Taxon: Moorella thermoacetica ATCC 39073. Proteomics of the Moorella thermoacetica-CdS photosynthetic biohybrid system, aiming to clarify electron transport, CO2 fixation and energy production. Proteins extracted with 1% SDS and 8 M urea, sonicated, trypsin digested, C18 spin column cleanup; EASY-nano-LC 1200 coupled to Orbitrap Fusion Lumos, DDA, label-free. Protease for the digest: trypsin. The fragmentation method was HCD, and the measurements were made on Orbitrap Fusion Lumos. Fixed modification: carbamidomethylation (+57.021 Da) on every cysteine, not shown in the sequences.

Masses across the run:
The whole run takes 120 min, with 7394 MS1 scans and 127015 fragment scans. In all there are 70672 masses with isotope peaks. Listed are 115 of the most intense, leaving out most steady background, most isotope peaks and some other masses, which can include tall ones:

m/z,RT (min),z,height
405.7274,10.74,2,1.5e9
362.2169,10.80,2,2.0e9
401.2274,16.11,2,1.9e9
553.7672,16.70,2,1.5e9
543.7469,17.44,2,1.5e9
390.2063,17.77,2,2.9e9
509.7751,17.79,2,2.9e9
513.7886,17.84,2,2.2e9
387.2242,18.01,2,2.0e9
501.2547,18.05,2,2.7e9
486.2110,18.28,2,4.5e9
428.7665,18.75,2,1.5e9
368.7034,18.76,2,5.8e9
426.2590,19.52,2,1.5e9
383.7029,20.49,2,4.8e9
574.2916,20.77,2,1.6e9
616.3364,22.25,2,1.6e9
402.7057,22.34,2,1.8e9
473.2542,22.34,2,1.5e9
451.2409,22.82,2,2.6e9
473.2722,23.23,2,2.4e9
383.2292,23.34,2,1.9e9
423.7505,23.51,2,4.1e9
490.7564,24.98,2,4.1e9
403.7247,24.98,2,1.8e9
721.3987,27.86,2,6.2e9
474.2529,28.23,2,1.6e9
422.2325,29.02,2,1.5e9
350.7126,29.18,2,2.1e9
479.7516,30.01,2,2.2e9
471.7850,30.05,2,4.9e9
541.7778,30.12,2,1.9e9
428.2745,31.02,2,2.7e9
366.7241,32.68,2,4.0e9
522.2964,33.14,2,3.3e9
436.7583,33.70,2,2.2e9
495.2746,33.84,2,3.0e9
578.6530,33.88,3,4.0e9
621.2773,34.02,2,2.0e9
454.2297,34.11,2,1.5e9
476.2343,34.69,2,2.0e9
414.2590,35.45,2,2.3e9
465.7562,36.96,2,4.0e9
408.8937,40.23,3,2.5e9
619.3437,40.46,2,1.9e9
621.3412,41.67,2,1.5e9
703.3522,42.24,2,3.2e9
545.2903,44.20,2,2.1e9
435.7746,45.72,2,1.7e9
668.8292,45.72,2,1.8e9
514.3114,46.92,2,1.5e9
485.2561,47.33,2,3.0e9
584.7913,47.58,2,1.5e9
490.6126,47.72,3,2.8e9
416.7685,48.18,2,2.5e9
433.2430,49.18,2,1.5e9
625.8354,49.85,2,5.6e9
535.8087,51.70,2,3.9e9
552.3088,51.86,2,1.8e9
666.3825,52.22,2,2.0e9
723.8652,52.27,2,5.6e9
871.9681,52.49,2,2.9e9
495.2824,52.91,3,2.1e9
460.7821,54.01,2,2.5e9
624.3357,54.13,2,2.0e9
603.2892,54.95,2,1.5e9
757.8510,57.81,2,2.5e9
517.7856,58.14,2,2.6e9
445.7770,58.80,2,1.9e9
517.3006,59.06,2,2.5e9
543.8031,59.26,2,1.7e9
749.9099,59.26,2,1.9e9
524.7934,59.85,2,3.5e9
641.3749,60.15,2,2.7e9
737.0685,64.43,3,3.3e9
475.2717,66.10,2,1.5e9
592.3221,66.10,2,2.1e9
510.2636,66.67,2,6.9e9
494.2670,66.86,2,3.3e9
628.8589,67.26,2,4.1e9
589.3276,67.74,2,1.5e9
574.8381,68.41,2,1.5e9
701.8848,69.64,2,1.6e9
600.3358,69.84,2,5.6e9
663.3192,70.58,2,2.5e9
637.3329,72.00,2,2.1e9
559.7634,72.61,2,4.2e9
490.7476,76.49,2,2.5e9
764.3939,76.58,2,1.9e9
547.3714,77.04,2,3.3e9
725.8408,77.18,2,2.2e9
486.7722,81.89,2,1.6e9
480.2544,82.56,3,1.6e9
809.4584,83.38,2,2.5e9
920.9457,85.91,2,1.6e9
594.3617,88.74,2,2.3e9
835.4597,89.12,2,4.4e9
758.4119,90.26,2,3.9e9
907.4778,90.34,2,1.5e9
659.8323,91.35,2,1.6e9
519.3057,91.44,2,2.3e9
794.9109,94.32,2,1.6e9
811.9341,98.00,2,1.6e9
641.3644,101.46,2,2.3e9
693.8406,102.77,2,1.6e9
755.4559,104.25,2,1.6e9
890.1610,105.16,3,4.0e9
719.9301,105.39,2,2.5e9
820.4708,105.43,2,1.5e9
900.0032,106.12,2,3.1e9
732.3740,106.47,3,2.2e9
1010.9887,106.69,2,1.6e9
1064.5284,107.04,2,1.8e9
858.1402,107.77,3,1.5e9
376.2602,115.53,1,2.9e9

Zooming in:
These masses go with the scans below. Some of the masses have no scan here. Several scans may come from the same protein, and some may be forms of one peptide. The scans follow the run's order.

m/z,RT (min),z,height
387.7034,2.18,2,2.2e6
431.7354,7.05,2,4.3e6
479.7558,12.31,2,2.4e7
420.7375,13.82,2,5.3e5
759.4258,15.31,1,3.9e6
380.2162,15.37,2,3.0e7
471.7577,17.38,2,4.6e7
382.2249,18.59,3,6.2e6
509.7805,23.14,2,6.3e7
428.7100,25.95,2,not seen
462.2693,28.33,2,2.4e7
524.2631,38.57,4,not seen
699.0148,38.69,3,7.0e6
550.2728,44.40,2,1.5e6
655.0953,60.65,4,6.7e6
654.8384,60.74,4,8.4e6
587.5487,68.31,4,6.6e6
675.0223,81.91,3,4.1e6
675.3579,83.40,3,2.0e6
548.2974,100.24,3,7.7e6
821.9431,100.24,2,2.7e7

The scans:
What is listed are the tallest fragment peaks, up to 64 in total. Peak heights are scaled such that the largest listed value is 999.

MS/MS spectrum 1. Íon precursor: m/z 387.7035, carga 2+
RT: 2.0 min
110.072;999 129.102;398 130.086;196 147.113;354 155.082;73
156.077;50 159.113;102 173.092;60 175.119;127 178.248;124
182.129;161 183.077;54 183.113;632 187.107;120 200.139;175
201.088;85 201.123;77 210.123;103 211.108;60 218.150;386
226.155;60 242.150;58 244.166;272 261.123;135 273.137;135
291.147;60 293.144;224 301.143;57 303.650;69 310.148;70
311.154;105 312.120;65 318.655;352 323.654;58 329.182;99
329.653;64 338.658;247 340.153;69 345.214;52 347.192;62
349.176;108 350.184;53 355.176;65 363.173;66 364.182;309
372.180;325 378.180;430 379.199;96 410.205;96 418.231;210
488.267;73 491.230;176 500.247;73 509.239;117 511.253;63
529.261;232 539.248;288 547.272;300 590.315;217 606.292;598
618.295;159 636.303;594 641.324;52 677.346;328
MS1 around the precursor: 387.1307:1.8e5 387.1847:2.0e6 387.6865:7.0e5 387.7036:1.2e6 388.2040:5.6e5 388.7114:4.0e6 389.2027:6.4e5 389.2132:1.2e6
Likeliest peptide: QVEAEAK 99%
Peak identities:
ion	m/z
y1-H2O	129.10
y1-NH3	130.09
y1	147.11
a2	200.14
y2-NH3	201.12
b2-H2O	210.12
b2-NH3	211.11
y2	218.15
a3	329.18
b3-NH3	340.15
y3	347.19
b4-H2O	410.21
y4	418.23
y5-H2O	529.26
b5-H2O	539.25
y5	547.27

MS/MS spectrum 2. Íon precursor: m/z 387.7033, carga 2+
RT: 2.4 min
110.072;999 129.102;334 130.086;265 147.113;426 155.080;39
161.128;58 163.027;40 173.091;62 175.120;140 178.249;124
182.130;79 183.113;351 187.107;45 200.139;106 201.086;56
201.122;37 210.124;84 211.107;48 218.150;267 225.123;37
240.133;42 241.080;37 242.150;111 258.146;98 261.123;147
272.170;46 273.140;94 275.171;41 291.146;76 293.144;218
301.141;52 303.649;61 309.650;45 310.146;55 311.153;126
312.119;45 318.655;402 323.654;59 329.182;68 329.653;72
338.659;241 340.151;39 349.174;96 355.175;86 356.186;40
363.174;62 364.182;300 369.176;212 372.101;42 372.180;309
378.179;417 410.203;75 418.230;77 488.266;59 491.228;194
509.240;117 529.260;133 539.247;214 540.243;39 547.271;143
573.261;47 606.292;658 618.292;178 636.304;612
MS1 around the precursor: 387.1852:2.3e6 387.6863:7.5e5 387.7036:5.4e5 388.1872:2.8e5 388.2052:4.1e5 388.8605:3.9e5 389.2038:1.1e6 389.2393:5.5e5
The same precursor as scan 1 and at about the same time. Shared peaks include scan 1's y1, y2, y4 and y5.
Likeliest peptide: QVEAEAK 95%
Peak identities:
ion	m/z
y1-H2O	129.10
y1-NH3	130.09
y1	147.11
a2	200.14
y2-NH3	201.12
b2-H2O	210.12
b2-NH3	211.11
y2	218.15
a3	329.18
b3-NH3	340.15
b4-H2O	410.20
y4	418.23
y5-H2O	529.26
b5-H2O	539.25
y5	547.27

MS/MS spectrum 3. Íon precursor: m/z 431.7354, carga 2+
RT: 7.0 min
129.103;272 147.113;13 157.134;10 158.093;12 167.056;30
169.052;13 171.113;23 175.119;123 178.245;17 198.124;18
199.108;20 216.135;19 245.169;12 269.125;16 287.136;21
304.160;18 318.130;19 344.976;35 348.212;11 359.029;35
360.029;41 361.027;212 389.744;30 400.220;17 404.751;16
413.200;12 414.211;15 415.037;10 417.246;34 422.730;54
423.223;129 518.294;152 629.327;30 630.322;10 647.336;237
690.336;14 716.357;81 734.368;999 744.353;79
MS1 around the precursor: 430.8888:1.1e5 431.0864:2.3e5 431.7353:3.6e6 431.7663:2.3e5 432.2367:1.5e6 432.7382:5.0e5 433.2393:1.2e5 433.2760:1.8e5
Likeliest peptide: KSETLER 99%
Peak identities:
ion	m/z
y1-NH3	158.09
y1	175.12
b2-H2O	198.12
b2-NH3	199.11
b2	216.14
y2-NH3	287.14
y2	304.16
internal SET	318.13
y3-NH3	400.22
y3	417.25
prec-H2O(2+)	422.73
prec-NH3(2+)	423.22
y4	518.29
y5-H2O	629.33
y5	647.34
y6-H2O	716.36
y6	734.37

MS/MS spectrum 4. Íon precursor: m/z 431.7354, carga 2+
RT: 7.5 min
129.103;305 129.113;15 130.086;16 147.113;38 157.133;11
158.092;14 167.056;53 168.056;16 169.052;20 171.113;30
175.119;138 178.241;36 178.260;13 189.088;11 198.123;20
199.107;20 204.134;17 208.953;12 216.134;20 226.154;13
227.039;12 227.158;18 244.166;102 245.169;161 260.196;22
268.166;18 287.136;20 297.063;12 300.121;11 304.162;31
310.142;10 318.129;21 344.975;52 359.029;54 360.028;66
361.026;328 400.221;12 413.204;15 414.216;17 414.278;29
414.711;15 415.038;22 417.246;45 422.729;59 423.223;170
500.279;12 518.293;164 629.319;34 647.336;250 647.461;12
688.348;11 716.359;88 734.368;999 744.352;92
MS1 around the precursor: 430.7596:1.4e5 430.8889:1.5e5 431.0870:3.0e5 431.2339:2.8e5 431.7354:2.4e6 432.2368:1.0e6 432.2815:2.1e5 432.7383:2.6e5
Same precursor as scan 3 and at about the same time. Shared peaks include that scan's b2, y1, y2, y3, y4, y5 and y6.
Likeliest peptide: KSETLER 99%
Peak identities:
ion	m/z
Imm-R	129.11
y1-NH3	158.09
y1	175.12
b2-H2O	198.12
b2-NH3	199.11
b2	216.13
y2-NH3	287.14
internal SET-H2O	300.12
y2	304.16
internal SET	318.13
y3-NH3	400.22
y3	417.25
prec-H2O(2+)	422.73
prec-NH3(2+)	423.22
y4-H2O	500.28
y4	518.29
y5	647.34
b6	688.35
y6-H2O	716.36
y6	734.37

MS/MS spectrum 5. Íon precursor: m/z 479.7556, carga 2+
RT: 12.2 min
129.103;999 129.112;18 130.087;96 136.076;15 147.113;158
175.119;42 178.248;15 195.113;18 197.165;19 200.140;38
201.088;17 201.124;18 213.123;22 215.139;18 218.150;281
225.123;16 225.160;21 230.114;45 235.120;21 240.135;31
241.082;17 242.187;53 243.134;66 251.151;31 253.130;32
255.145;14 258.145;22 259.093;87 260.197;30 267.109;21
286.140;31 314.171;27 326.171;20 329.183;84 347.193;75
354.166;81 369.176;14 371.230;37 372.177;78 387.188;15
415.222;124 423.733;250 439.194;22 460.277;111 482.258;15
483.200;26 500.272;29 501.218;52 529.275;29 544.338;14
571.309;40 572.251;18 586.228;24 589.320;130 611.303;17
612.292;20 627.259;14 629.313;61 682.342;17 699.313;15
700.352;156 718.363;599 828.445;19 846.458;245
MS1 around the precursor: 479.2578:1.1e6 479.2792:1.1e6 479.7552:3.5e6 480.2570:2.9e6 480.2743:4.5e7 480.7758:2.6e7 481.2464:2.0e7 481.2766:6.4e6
Likeliest peptide: HETAM[Oxidation]LIK 90%
Peak identities:
ion	m/z
y1-H2O	129.10
y1-NH3	130.09
y1	147.11
y2	260.20
b2	267.11
b4	439.19
b5	586.23
b6	699.31
Apparently also in the isolation window: IKEELEAK (2+), giving y2 218.15, b2 242.19, y3 347.19, b3 371.23, y4 460.28, b4 500.27, y5 589.32, y6 718.36, y7 846.46

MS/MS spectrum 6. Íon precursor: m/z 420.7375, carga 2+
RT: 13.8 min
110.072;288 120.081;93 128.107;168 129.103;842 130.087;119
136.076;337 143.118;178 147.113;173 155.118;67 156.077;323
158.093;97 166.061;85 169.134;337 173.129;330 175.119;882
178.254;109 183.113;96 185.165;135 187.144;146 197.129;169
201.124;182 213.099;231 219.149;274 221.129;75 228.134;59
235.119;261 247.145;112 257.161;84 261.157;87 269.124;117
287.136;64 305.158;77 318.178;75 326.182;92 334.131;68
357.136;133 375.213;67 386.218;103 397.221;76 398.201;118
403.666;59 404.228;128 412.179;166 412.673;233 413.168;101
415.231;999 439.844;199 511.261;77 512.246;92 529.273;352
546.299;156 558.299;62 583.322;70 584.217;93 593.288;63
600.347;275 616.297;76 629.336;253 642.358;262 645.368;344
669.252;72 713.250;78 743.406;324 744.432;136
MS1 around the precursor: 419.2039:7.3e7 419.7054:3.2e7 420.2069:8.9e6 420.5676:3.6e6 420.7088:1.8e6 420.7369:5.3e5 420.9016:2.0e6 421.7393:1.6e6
Likeliest peptide: KEASLHR 30%
Peak identities:
ion	m/z
Imm-H	110.07
y1-NH3	158.09
y1	175.12
b4-H2O	398.20
y5	583.32

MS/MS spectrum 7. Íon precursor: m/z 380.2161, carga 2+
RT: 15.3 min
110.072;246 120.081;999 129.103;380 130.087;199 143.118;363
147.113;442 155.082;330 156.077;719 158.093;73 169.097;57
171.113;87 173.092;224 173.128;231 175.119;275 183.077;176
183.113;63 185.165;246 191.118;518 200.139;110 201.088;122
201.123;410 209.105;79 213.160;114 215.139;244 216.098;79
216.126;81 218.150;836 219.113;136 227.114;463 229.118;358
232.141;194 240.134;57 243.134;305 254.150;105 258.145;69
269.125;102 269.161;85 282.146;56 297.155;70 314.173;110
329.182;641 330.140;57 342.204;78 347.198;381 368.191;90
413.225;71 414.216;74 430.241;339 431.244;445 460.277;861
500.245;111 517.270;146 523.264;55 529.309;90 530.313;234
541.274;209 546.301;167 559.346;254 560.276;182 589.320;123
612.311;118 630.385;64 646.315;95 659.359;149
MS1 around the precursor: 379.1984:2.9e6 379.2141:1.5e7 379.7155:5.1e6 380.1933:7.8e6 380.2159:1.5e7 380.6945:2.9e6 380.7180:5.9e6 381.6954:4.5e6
Likeliest peptide: EAVLEAK 99%
Peak identities:
ion	m/z
y1-H2O	129.10
y1-NH3	130.09
y1	147.11
a2	173.09
b2-H2O	183.08
y2-H2O	200.14
b2	201.09
y2-NH3	201.12
y2	218.15
b3-H2O	282.15
internal LEA	314.17
y3-H2O	329.18
internal VLE	342.20
y4	460.28
y5	559.35
y6	630.39

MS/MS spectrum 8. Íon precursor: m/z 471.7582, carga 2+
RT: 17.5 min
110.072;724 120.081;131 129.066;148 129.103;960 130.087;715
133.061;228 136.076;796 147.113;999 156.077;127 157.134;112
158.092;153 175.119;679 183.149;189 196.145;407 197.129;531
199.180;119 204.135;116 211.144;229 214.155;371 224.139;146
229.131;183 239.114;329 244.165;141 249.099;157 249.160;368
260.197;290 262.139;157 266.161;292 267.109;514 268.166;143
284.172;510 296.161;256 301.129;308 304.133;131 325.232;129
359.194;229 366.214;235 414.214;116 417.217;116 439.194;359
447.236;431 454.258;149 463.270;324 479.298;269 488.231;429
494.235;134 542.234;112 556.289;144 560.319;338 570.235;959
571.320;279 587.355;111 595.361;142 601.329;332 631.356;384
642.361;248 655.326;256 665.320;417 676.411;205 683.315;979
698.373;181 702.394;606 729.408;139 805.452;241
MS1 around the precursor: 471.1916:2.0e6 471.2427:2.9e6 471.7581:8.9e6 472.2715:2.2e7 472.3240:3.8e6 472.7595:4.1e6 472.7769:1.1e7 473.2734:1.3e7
Compared with scan 5, this peptide measures about 15.99 Da lighter. Recurring here: scan 5's b2, b4, y1 and y2. Moved by the same mass: scan 5's b5 to 570.24, b6 to 683.32.
Likeliest peptide: HETAMLIK 99%
Peak identities:
ion	m/z
Imm-H	110.07
y1-H2O	129.10
y1-NH3	130.09
y1	147.11
a2	239.11
b2-H2O	249.10
y2	260.20
b2	267.11
internal TAM	304.13
internal TAML	417.22
b4	439.19
b5	570.24
a6	655.33
y6	676.41
b6	683.32
y7	805.45
Apparently also in the isolation window: QLAAIYHK (2+), giving y2 284.17, y3 447.24, y4 560.32, y5 631.36, y6 702.39

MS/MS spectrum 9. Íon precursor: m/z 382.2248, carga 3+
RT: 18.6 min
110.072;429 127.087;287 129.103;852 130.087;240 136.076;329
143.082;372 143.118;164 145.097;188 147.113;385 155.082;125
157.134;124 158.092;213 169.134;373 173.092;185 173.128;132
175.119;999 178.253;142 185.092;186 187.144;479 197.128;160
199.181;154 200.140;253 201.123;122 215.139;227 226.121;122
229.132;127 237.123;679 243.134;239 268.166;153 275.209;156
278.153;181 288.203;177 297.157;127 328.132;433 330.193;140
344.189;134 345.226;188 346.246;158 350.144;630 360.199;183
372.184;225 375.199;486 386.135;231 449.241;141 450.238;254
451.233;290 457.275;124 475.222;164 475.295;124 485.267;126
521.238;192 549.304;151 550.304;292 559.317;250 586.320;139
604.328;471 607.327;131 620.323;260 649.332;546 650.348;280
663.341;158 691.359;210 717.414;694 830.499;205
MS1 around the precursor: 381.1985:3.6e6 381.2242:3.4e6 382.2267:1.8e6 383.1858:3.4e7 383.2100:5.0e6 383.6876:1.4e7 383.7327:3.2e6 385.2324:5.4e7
Likeliest peptide: AAATIIEEAKK 99%
Peak identities:
ion	m/z
y1-H2O	129.10
y1-NH3	130.09
b2	143.08
y1	147.11
y2	275.21
b4-H2O	297.16
y3	346.25
y4-H2O	457.28
y4	475.30
y5-H2O	586.32
y5	604.33
y6	717.41
y7	830.50

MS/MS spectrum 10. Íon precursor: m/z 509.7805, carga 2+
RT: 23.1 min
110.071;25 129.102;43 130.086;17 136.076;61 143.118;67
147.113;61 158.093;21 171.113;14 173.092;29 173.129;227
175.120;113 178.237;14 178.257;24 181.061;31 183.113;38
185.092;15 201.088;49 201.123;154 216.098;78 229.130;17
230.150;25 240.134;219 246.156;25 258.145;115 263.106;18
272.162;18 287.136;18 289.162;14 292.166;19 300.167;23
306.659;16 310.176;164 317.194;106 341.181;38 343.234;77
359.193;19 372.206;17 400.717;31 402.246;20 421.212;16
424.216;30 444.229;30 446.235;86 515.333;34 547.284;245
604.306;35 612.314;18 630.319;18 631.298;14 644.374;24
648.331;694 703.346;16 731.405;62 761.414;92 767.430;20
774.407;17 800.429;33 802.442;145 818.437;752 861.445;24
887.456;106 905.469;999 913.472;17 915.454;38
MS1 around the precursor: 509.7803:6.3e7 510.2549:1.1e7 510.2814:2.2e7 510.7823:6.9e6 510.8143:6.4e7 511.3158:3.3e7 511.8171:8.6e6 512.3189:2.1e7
Likeliest peptide: ISGLTTEAAR 99%
Peak identities:
ion	m/z
internal GL-CO	143.12
y1-NH3	158.09
internal GL	171.11
internal EA-CO	173.09
a2	173.13
y1	175.12
b2-H2O	183.11
internal EA	201.09
b2	201.12
y2-NH3	229.13
a3	230.15
b3-H2O	240.13
y2	246.16
b3	258.15
internal GLT	272.16
y3-NH3	300.17
y3	317.19
internal SGLT	359.19
y7-H2O(2+)	372.21
y8-H2O(2+)	400.72
y9-H2O(2+)	444.23
y4	446.24
y5	547.28
y6-H2O	630.32
y6-NH3	631.30
y6	648.33
y7	761.41
y8-H2O	800.43
y8	818.44
y9-H2O	887.46
y9	905.47
Apparently also in the isolation window: SQASEIINR (2+), giving b2 216.10, b3 287.14, y2 289.16, y3 402.25, y4 515.33, y5 644.37, y6 731.41, y7 802.44

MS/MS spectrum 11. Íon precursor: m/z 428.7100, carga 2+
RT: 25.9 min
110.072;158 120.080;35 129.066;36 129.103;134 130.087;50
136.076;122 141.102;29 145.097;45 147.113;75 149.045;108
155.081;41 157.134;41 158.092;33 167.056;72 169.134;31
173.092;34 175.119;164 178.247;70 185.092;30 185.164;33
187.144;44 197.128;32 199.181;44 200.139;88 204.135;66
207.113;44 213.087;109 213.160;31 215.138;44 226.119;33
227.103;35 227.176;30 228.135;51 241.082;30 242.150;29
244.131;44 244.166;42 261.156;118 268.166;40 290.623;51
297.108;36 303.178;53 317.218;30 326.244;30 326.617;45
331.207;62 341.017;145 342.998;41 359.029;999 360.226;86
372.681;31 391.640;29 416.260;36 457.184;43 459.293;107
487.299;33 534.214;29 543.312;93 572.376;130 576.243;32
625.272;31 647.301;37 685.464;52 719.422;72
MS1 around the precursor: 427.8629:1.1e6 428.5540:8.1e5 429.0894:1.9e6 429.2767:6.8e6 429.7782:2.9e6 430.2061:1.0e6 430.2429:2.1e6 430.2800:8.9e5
Likeliest peptide: [Gln->pyro-Glu]-QEEAIQR 70%
Peak identities:
ion	m/z
y1-NH3	158.09
y1	175.12
a2	213.09
b2	241.08
y2	303.18
y3	416.26
y4	487.30
Apparently also in the isolation window: ATIIVVNK (2+), giving y1 147.11, b2 173.09, y2 261.16, y3 360.23, y4 459.29, y5 572.38, y6 685.46

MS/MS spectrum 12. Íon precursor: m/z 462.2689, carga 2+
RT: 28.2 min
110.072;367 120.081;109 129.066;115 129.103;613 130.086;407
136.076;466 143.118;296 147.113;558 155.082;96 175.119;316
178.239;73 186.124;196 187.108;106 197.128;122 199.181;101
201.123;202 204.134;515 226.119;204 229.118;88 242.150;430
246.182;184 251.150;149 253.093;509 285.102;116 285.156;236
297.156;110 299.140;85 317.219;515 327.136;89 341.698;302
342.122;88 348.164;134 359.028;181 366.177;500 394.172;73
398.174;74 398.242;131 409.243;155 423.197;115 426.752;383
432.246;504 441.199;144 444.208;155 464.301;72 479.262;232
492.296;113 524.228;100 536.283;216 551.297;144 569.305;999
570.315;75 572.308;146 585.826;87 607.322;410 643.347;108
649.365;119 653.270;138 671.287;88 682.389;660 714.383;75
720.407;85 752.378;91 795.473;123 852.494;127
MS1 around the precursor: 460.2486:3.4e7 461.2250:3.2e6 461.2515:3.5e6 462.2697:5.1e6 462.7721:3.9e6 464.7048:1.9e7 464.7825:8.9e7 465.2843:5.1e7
Likeliest peptide: AGLLHDIGK 50% or AGLLHDLGK 50%
The I/L forms fit the peaks equally well.
Peak identities (first sequence):
ion	m/z
Imm-H	110.07
b2	129.07
y1-H2O	129.10
y1-NH3	130.09
y1	147.11
y2-H2O	186.12
y2-NH3	187.11
internal DI-CO	201.12
y2	204.13
internal DI	229.12
b3	242.15
internal LH	251.15
internal HD	253.09
y5(2+)	285.16
y3	317.22
y6(2+)	341.70
internal LHD	366.18
y7(2+)	398.24
internal HDIG	423.20
y8(2+)	426.75
y4	432.25
a5	464.30
internal LLHD	479.26
b5	492.30
y5-H2O	551.30
y5	569.31
b6	607.32
y6	682.39
b7	720.41
y7	795.47
y8	852.49

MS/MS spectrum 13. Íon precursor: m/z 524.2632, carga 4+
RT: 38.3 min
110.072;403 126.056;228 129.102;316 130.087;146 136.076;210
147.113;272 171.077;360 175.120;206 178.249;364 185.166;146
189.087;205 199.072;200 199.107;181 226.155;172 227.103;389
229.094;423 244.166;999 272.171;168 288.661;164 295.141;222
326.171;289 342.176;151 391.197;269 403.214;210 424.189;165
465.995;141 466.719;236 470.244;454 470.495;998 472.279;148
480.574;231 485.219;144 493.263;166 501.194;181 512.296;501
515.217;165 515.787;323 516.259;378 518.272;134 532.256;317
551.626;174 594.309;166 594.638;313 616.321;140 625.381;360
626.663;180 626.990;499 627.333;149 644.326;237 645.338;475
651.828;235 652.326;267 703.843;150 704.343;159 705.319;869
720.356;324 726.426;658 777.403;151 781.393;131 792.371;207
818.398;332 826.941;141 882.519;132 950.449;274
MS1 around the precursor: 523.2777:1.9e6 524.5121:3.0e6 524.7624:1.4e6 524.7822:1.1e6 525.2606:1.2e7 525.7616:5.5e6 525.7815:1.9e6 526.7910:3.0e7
Likeliest peptide: ESPEVIHAIEAHHGDVEPK 99%
Peak identities:
ion	m/z
Imm-H	110.07
y1-H2O	129.10
y1-NH3	130.09
y1	147.11
a2	189.09
b2-H2O	199.07
y2-H2O	226.16
y2	244.17
internal PEV	326.17
y7(2+)	391.20
y17(4+)	470.24
y17(4+) M+1	470.50
y4	472.28
y13(3+)	480.57
y14(3+)	518.27
y16(3+)	594.31
y16(3+) M+1	594.64
y17(3+)	626.66
y6	644.33
y12(2+)	651.83
y12(2+) M+1	652.33
y13(2+)	720.36
y7	781.39
Apparently also in the isolation window: VGTM[Oxidation]IEMPR (2+), giving y1 175.12, y2 272.17, y3 403.21, y4 532.26, y5 645.34, y8 950.45

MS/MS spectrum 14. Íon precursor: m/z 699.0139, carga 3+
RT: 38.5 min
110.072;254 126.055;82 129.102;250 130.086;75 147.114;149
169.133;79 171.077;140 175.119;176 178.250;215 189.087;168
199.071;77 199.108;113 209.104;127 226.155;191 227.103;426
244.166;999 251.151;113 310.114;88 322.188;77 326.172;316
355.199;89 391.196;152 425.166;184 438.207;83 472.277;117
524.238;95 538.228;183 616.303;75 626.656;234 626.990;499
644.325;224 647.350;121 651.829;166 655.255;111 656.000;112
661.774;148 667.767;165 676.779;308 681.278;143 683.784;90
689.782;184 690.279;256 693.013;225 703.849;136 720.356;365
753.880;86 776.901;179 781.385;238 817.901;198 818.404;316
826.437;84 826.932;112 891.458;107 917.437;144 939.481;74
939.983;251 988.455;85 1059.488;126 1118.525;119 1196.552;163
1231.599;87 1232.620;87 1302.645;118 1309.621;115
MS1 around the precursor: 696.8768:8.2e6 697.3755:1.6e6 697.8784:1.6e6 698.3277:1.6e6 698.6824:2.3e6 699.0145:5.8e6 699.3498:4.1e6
Likeliest peptide: ESPEVIHAIEAHHGDVEPK via the M+1 peak 99%
Peak identities:
ion	m/z
Imm-H	110.07
y1-H2O	129.10
y1-NH3	130.09
y1	147.11
a2	189.09
b2-H2O	199.07
y2-H2O	226.16
y2	244.17
internal HGD	310.11
internal IHA	322.19
internal PEV	326.17
y3-H2O	355.20
y7(2+)	391.20
b4-H2O	425.17
y4	472.28
b5-H2O	524.24
y11(2+)	616.30
y17(3+)	626.66
y17(3+) M+1	626.99
y6	644.33
internal PEVIHA	647.35
y12(2+)	651.83
y13(2+)	720.36
y14(2+)	776.90
y7	781.39
y15(2+)	826.44
y15(2+) M+1	826.93
y17(2+)	939.48
y17(2+) M+1	939.98
y10	1118.53
y11	1231.60
y12	1302.65

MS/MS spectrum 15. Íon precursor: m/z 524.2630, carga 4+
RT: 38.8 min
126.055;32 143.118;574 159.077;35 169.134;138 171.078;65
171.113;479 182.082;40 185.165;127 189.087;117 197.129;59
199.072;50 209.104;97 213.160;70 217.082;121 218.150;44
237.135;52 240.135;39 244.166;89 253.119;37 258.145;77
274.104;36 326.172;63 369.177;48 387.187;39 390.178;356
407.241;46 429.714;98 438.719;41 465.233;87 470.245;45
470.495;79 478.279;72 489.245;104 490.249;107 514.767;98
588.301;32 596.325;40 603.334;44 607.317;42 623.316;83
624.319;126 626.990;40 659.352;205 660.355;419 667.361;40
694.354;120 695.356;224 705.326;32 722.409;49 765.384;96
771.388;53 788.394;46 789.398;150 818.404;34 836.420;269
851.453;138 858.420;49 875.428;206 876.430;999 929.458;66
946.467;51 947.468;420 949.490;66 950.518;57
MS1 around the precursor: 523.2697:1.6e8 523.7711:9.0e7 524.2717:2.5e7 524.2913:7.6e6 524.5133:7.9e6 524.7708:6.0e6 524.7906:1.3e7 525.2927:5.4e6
Likeliest peptide: ESPEVIHAIEAHHGDVEPK 60%
Peak identities:
ion	m/z
a2	189.09
b2-H2O	199.07
b2	217.08
y2	244.17
y17(4+)	470.25
y17(4+) M+1	470.50

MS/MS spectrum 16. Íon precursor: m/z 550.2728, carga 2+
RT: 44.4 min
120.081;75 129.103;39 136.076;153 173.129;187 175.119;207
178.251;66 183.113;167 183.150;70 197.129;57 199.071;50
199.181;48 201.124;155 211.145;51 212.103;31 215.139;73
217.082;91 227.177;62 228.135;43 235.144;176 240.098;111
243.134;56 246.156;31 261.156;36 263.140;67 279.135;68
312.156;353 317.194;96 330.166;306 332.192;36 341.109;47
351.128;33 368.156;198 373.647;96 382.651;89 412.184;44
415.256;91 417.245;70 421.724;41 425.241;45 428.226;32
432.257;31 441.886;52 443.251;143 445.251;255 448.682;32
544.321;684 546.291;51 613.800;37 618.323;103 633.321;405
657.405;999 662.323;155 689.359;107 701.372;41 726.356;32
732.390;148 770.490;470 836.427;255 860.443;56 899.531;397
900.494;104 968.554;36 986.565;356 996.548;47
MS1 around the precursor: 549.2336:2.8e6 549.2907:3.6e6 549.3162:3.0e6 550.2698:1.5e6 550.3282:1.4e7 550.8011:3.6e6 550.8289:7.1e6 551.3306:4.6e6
Likeliest peptide: [Gln->pyro-Glu]-QQQVSELER 99%
Peak identities:
ion	m/z
y1	175.12
a2	212.10
b2	240.10
b3-NH3	351.13
b3	368.16
y3	417.25
y7-H2O(2+)	421.72
y4	546.29
y5	633.32
y6	732.39
y7	860.44
Apparently also in the isolation window: YVFAGEGVTR (2+), giving b2 263.14, y4 432.26, y6 618.32, y7 689.36, y8 836.43

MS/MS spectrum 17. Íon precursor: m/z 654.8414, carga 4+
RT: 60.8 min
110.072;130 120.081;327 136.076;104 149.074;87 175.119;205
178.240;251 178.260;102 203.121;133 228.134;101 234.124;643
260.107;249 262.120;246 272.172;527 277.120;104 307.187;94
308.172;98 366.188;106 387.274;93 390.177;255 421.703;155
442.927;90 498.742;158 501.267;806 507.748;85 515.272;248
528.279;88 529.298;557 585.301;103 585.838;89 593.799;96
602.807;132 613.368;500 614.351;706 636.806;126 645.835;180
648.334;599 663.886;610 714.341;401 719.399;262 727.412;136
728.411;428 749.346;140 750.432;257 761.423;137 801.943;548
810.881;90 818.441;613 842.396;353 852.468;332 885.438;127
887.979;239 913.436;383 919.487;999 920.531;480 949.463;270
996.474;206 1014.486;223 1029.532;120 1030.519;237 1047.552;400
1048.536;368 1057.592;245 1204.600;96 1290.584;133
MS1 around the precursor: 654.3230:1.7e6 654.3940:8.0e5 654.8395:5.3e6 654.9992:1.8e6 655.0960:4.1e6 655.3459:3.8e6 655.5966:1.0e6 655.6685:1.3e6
Likeliest peptide: IREEGEQATFEVGIHGLHPELVR 99%
Peak identities:
ion	m/z
Imm-H	110.07
Imm-F	120.08
y1	175.12
internal FE	277.12
y5(2+)	307.19
internal GIH	308.17
y3	387.27
b7(2+)	421.70
y12(3+)	442.93
b9-H2O(2+)	498.74
b9(2+)	507.75
b4	528.28
y9(2+)	529.30
b5	585.30
y10(2+)	585.84
y5	613.37
y11(2+)	614.35
b11-H2O(2+)	636.81
y12(2+)	663.89
b6	714.34
y13-H2O(2+)	719.40
y13(2+)	728.41
y6	750.43
y14(2+)	801.94
b7	842.40
y15(2+)	852.47
a8	885.44
y16(2+)	887.98
b8	913.44
y8	920.53
b9-H2O	996.47
b9	1014.49
y9	1057.59
b11	1290.58
Apparently also in the isolation window: NFQTGIFPGAEK (2+), giving b2 262.12, b3 390.18, y5 501.27, y6 648.33, y7 761.42, y8 818.44, y9 919.49, y10 1047.55

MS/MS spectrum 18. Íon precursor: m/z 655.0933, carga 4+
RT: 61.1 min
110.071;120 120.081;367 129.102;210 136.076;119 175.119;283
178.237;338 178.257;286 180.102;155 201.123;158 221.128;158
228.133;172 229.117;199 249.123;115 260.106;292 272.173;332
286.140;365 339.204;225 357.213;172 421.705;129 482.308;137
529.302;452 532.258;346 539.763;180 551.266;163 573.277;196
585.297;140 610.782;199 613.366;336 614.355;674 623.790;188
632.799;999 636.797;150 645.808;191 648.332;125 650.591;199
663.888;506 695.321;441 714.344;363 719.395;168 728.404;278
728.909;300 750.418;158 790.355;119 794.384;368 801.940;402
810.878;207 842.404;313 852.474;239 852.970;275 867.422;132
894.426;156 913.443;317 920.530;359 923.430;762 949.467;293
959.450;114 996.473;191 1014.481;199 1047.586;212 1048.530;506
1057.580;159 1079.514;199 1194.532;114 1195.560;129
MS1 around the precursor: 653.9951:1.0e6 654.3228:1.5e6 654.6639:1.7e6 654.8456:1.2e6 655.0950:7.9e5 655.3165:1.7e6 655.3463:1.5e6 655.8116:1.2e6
Likeliest peptide: IREEGEQATFEVGIHGLHPELVR via the M+1 peak 99%
Peak identities:
ion	m/z
Imm-H	110.07
Imm-F	120.08
y1	175.12
internal EVG	286.14
b7(2+)	421.71
y9(2+)	529.30
b5	585.30
y5	613.37
y11(2+)	614.36
b11-H2O(2+)	636.80
b11(2+)	645.81
prec-NH3(4+)	650.59
y12(2+)	663.89
b6	714.34
y13-H2O(2+)	719.40
y13(2+)	728.40
y13(2+) M+1	728.91
y6	750.42
y14(2+)	801.94
b7	842.40
y15(2+)	852.47
y15(2+) M+1	852.97
b8	913.44
y8	920.53
b9-H2O	996.47
b9	1014.48
y9	1057.58

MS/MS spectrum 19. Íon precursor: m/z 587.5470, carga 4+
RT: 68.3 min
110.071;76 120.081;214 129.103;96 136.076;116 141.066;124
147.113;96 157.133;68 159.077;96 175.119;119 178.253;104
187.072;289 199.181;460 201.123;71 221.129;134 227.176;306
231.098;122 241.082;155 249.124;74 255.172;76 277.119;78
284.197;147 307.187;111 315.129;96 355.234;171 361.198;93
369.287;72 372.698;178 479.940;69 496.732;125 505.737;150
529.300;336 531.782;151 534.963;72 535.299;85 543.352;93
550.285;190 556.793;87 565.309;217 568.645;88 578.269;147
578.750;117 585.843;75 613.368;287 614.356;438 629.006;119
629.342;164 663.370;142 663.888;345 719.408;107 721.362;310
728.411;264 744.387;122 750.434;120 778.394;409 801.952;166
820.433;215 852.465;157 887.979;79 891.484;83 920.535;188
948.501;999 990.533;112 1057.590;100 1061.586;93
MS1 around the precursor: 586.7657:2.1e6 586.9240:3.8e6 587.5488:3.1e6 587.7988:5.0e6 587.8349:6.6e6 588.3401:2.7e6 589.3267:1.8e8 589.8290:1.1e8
Against scan 17, this peptide measures about 269.18 Da lighter. Recurring here: scan 17's y9(2+), y10(2+), y11(2+), y12(2+), y13(2+), y14(2+), y15(2+) and y16(2+).
Likeliest peptide: EEGEQATFEVGIHGLHPELVR 99%
Peak identities:
ion	m/z
Imm-H	110.07
Imm-F	120.08
y1	175.12
a2	231.10
b2-H2O	241.08
y5(2+)	307.19
internal GEQ	315.13
y9(2+)	529.30
y14(3+)	534.96
y14(3+) M+1	535.30
y15(3+)	568.65
y10(2+)	585.84
y5	613.37
y11(2+)	614.36
y12(2+)	663.89
y13-H2O(2+)	719.41
y13(2+)	728.41
y6	750.43
y14(2+)	801.95
y15(2+)	852.47
y16(2+)	887.98
y8	920.54
y9	1057.59

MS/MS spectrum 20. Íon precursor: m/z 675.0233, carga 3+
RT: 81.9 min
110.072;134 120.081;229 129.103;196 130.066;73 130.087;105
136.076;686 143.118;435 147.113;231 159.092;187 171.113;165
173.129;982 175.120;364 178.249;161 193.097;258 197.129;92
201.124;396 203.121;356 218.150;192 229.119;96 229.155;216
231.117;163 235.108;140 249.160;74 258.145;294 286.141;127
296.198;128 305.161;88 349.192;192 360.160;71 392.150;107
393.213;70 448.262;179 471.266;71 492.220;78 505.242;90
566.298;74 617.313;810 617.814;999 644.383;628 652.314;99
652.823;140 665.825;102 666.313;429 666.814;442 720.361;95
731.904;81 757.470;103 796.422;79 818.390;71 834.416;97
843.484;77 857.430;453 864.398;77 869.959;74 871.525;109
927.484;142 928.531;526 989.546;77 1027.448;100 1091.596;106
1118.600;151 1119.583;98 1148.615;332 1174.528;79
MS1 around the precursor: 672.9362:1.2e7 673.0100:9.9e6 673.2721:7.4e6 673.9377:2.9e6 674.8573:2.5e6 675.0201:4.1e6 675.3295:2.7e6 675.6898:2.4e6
Likeliest peptide: AVDFEVEGPHVNLGVELAK 90%
Peak identities:
ion	m/z
Imm-H	110.07
Imm-F	120.08
y1-H2O	129.10
y1-NH3	130.09
a2	143.12
y1	147.11
b2	171.11
y2-NH3	201.12
y2	218.15
a3	258.15
b3	286.14
y8	843.48

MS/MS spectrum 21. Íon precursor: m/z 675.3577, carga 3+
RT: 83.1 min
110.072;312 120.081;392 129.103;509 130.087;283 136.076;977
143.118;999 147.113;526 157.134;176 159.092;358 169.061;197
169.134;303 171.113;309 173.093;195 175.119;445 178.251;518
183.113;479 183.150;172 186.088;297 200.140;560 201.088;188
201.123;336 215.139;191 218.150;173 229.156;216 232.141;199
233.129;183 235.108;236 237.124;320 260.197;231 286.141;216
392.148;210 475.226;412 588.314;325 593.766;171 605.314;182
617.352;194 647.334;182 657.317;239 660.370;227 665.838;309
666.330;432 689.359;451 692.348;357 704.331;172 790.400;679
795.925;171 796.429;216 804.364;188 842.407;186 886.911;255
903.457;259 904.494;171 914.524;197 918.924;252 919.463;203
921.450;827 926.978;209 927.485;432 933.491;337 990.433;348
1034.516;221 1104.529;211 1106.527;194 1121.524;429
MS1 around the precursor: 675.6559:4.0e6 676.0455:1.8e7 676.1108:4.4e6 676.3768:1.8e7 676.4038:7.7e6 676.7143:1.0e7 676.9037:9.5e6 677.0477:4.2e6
Likeliest peptide: AVDFEVEGPHVNLGVELAK via the M+1 peak 85%
Peak identities:
ion	m/z
Imm-H	110.07
Imm-F	120.08
y1-H2O	129.10
y1-NH3	130.09
a2	143.12
y1	147.11
b2	171.11
y2-H2O	200.14
y2-NH3	201.12
y2	218.15
b3	286.14
internal DFE	392.15
y12(2+)	617.35
y15(2+)	795.93
y15(2+) M+1	796.43
b17(2+)	903.46
y17(2+)	926.98
y17(2+) M+1	927.49

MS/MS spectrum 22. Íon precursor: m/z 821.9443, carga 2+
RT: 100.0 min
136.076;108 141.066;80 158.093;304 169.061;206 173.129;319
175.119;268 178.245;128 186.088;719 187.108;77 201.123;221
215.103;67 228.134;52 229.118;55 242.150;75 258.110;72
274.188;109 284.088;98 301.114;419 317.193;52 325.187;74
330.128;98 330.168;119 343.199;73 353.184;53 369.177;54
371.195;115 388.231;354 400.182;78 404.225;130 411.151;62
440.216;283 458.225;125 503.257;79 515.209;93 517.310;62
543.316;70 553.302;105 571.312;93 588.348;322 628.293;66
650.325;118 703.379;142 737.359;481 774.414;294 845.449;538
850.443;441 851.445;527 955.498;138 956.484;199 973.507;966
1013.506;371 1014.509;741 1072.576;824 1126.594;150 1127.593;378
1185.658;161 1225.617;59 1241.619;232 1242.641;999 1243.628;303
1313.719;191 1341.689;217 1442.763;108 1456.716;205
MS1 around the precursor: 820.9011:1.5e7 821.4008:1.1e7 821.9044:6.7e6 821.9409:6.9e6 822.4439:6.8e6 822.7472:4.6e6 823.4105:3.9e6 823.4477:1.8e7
Likeliest peptide: SIEAGLVQAADAISAAR 98%
Peak identities:
ion	m/z
y1-NH3	158.09
a2	173.13
y1	175.12
b2	201.12
internal VQ	228.13
internal AGL	242.15
internal EAG	258.11
y3	317.19
b3	330.17
internal AISA	343.20
internal IEAG	371.20
y4	404.23
b5-H2O	440.22
b5	458.23
y5	517.31
a6	543.32
b6-H2O	553.30
b6	571.31
y6	588.35
y7	703.38
y8	774.41
y9	845.45
y10-H2O	955.50
y10-NH3	956.48
y10	973.51
y11	1072.58
y12	1185.66
y14	1313.72
y15	1442.76

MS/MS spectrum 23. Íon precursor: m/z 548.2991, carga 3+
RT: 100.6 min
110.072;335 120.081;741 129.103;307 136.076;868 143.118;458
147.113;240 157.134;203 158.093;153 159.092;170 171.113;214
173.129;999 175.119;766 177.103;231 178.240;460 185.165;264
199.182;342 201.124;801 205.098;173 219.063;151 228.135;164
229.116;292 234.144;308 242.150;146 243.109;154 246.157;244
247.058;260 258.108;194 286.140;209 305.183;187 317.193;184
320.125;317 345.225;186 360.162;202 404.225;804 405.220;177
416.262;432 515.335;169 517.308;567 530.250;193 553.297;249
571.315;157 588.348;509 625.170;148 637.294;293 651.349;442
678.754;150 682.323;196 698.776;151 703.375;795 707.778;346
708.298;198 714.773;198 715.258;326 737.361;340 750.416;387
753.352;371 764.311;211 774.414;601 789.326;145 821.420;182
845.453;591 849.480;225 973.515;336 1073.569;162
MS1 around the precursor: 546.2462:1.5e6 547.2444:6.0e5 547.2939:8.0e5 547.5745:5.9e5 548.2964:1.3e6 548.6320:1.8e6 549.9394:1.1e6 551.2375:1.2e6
The same neutral mass as scan 22, at another charge. Recurring here: scan 22's y3, y4, y5, y6, y7, y8, y9 and y10.
Likeliest peptide: SIEAGLVQAADAISAAR 99%
Peak identities:
ion	m/z
y1-NH3	158.09
a2	173.13
y1	175.12
b2	201.12
internal AGL	242.15
y2	246.16
internal EAG	258.11
y3	317.19
y4	404.23
y5	517.31
b6-H2O	553.30
b6	571.32
y6	588.35
y7	703.38
y8	774.41
y9	845.45
y10	973.52

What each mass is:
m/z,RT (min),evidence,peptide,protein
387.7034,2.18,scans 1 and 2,QVEAEAK,rny
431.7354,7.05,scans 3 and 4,KSETLER,rny
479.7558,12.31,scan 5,HETAM[Oxidation]LIK,rny
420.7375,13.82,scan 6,KEASLHR (only a guess),"rny, if the peptide is right"
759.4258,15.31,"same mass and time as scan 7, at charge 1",EAVLEAK,rny
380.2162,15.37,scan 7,EAVLEAK,rny
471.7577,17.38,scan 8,HETAMLIK,rny
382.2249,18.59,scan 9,AAATIIEEAKK,rny
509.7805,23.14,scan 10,ISGLTTEAAR,rny
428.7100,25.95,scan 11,[Gln->pyro-Glu]-QEEAIQR (uncertain),"rny, if the peptide is right"
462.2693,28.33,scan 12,AGLLHDIGK (I or L uncertain),rny
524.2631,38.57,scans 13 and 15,ESPEVIHAIEAHHGDVEPK,rny
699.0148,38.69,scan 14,ESPEVIHAIEAHHGDVEPK via the M+1 peak,rny
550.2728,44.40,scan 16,[Gln->pyro-Glu]-QQQVSELER,rny
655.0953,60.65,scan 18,IREEGEQATFEVGIHGLHPELVR via the M+1 peak,rny
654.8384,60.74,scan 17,IREEGEQATFEVGIHGLHPELVR,rny
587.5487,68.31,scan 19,EEGEQATFEVGIHGLHPELVR,rny
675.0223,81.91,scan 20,AVDFEVEGPHVNLGVELAK,rny
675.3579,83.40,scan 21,AVDFEVEGPHVNLGVELAK via the M+1 peak,rny
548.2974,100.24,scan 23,SIEAGLVQAADAISAAR,rny
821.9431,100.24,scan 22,SIEAGLVQAADAISAAR,rny

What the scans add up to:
- Scans 1, 2, 3, 4, 5, 7, 8, 9, 10, 12, 13, 14, 16, 17, 18, 19, 20, 21, 22 and 23: 13 peptides of Ribonuclease Y (rny, Q2RJJ4). These scans cover residues 30-40, 48-54, 92-98, 122-140, 153-167, 283-305, 348-375 and 379-414 of its 504 residues. Scans 6, 11 and 15 may belong here too.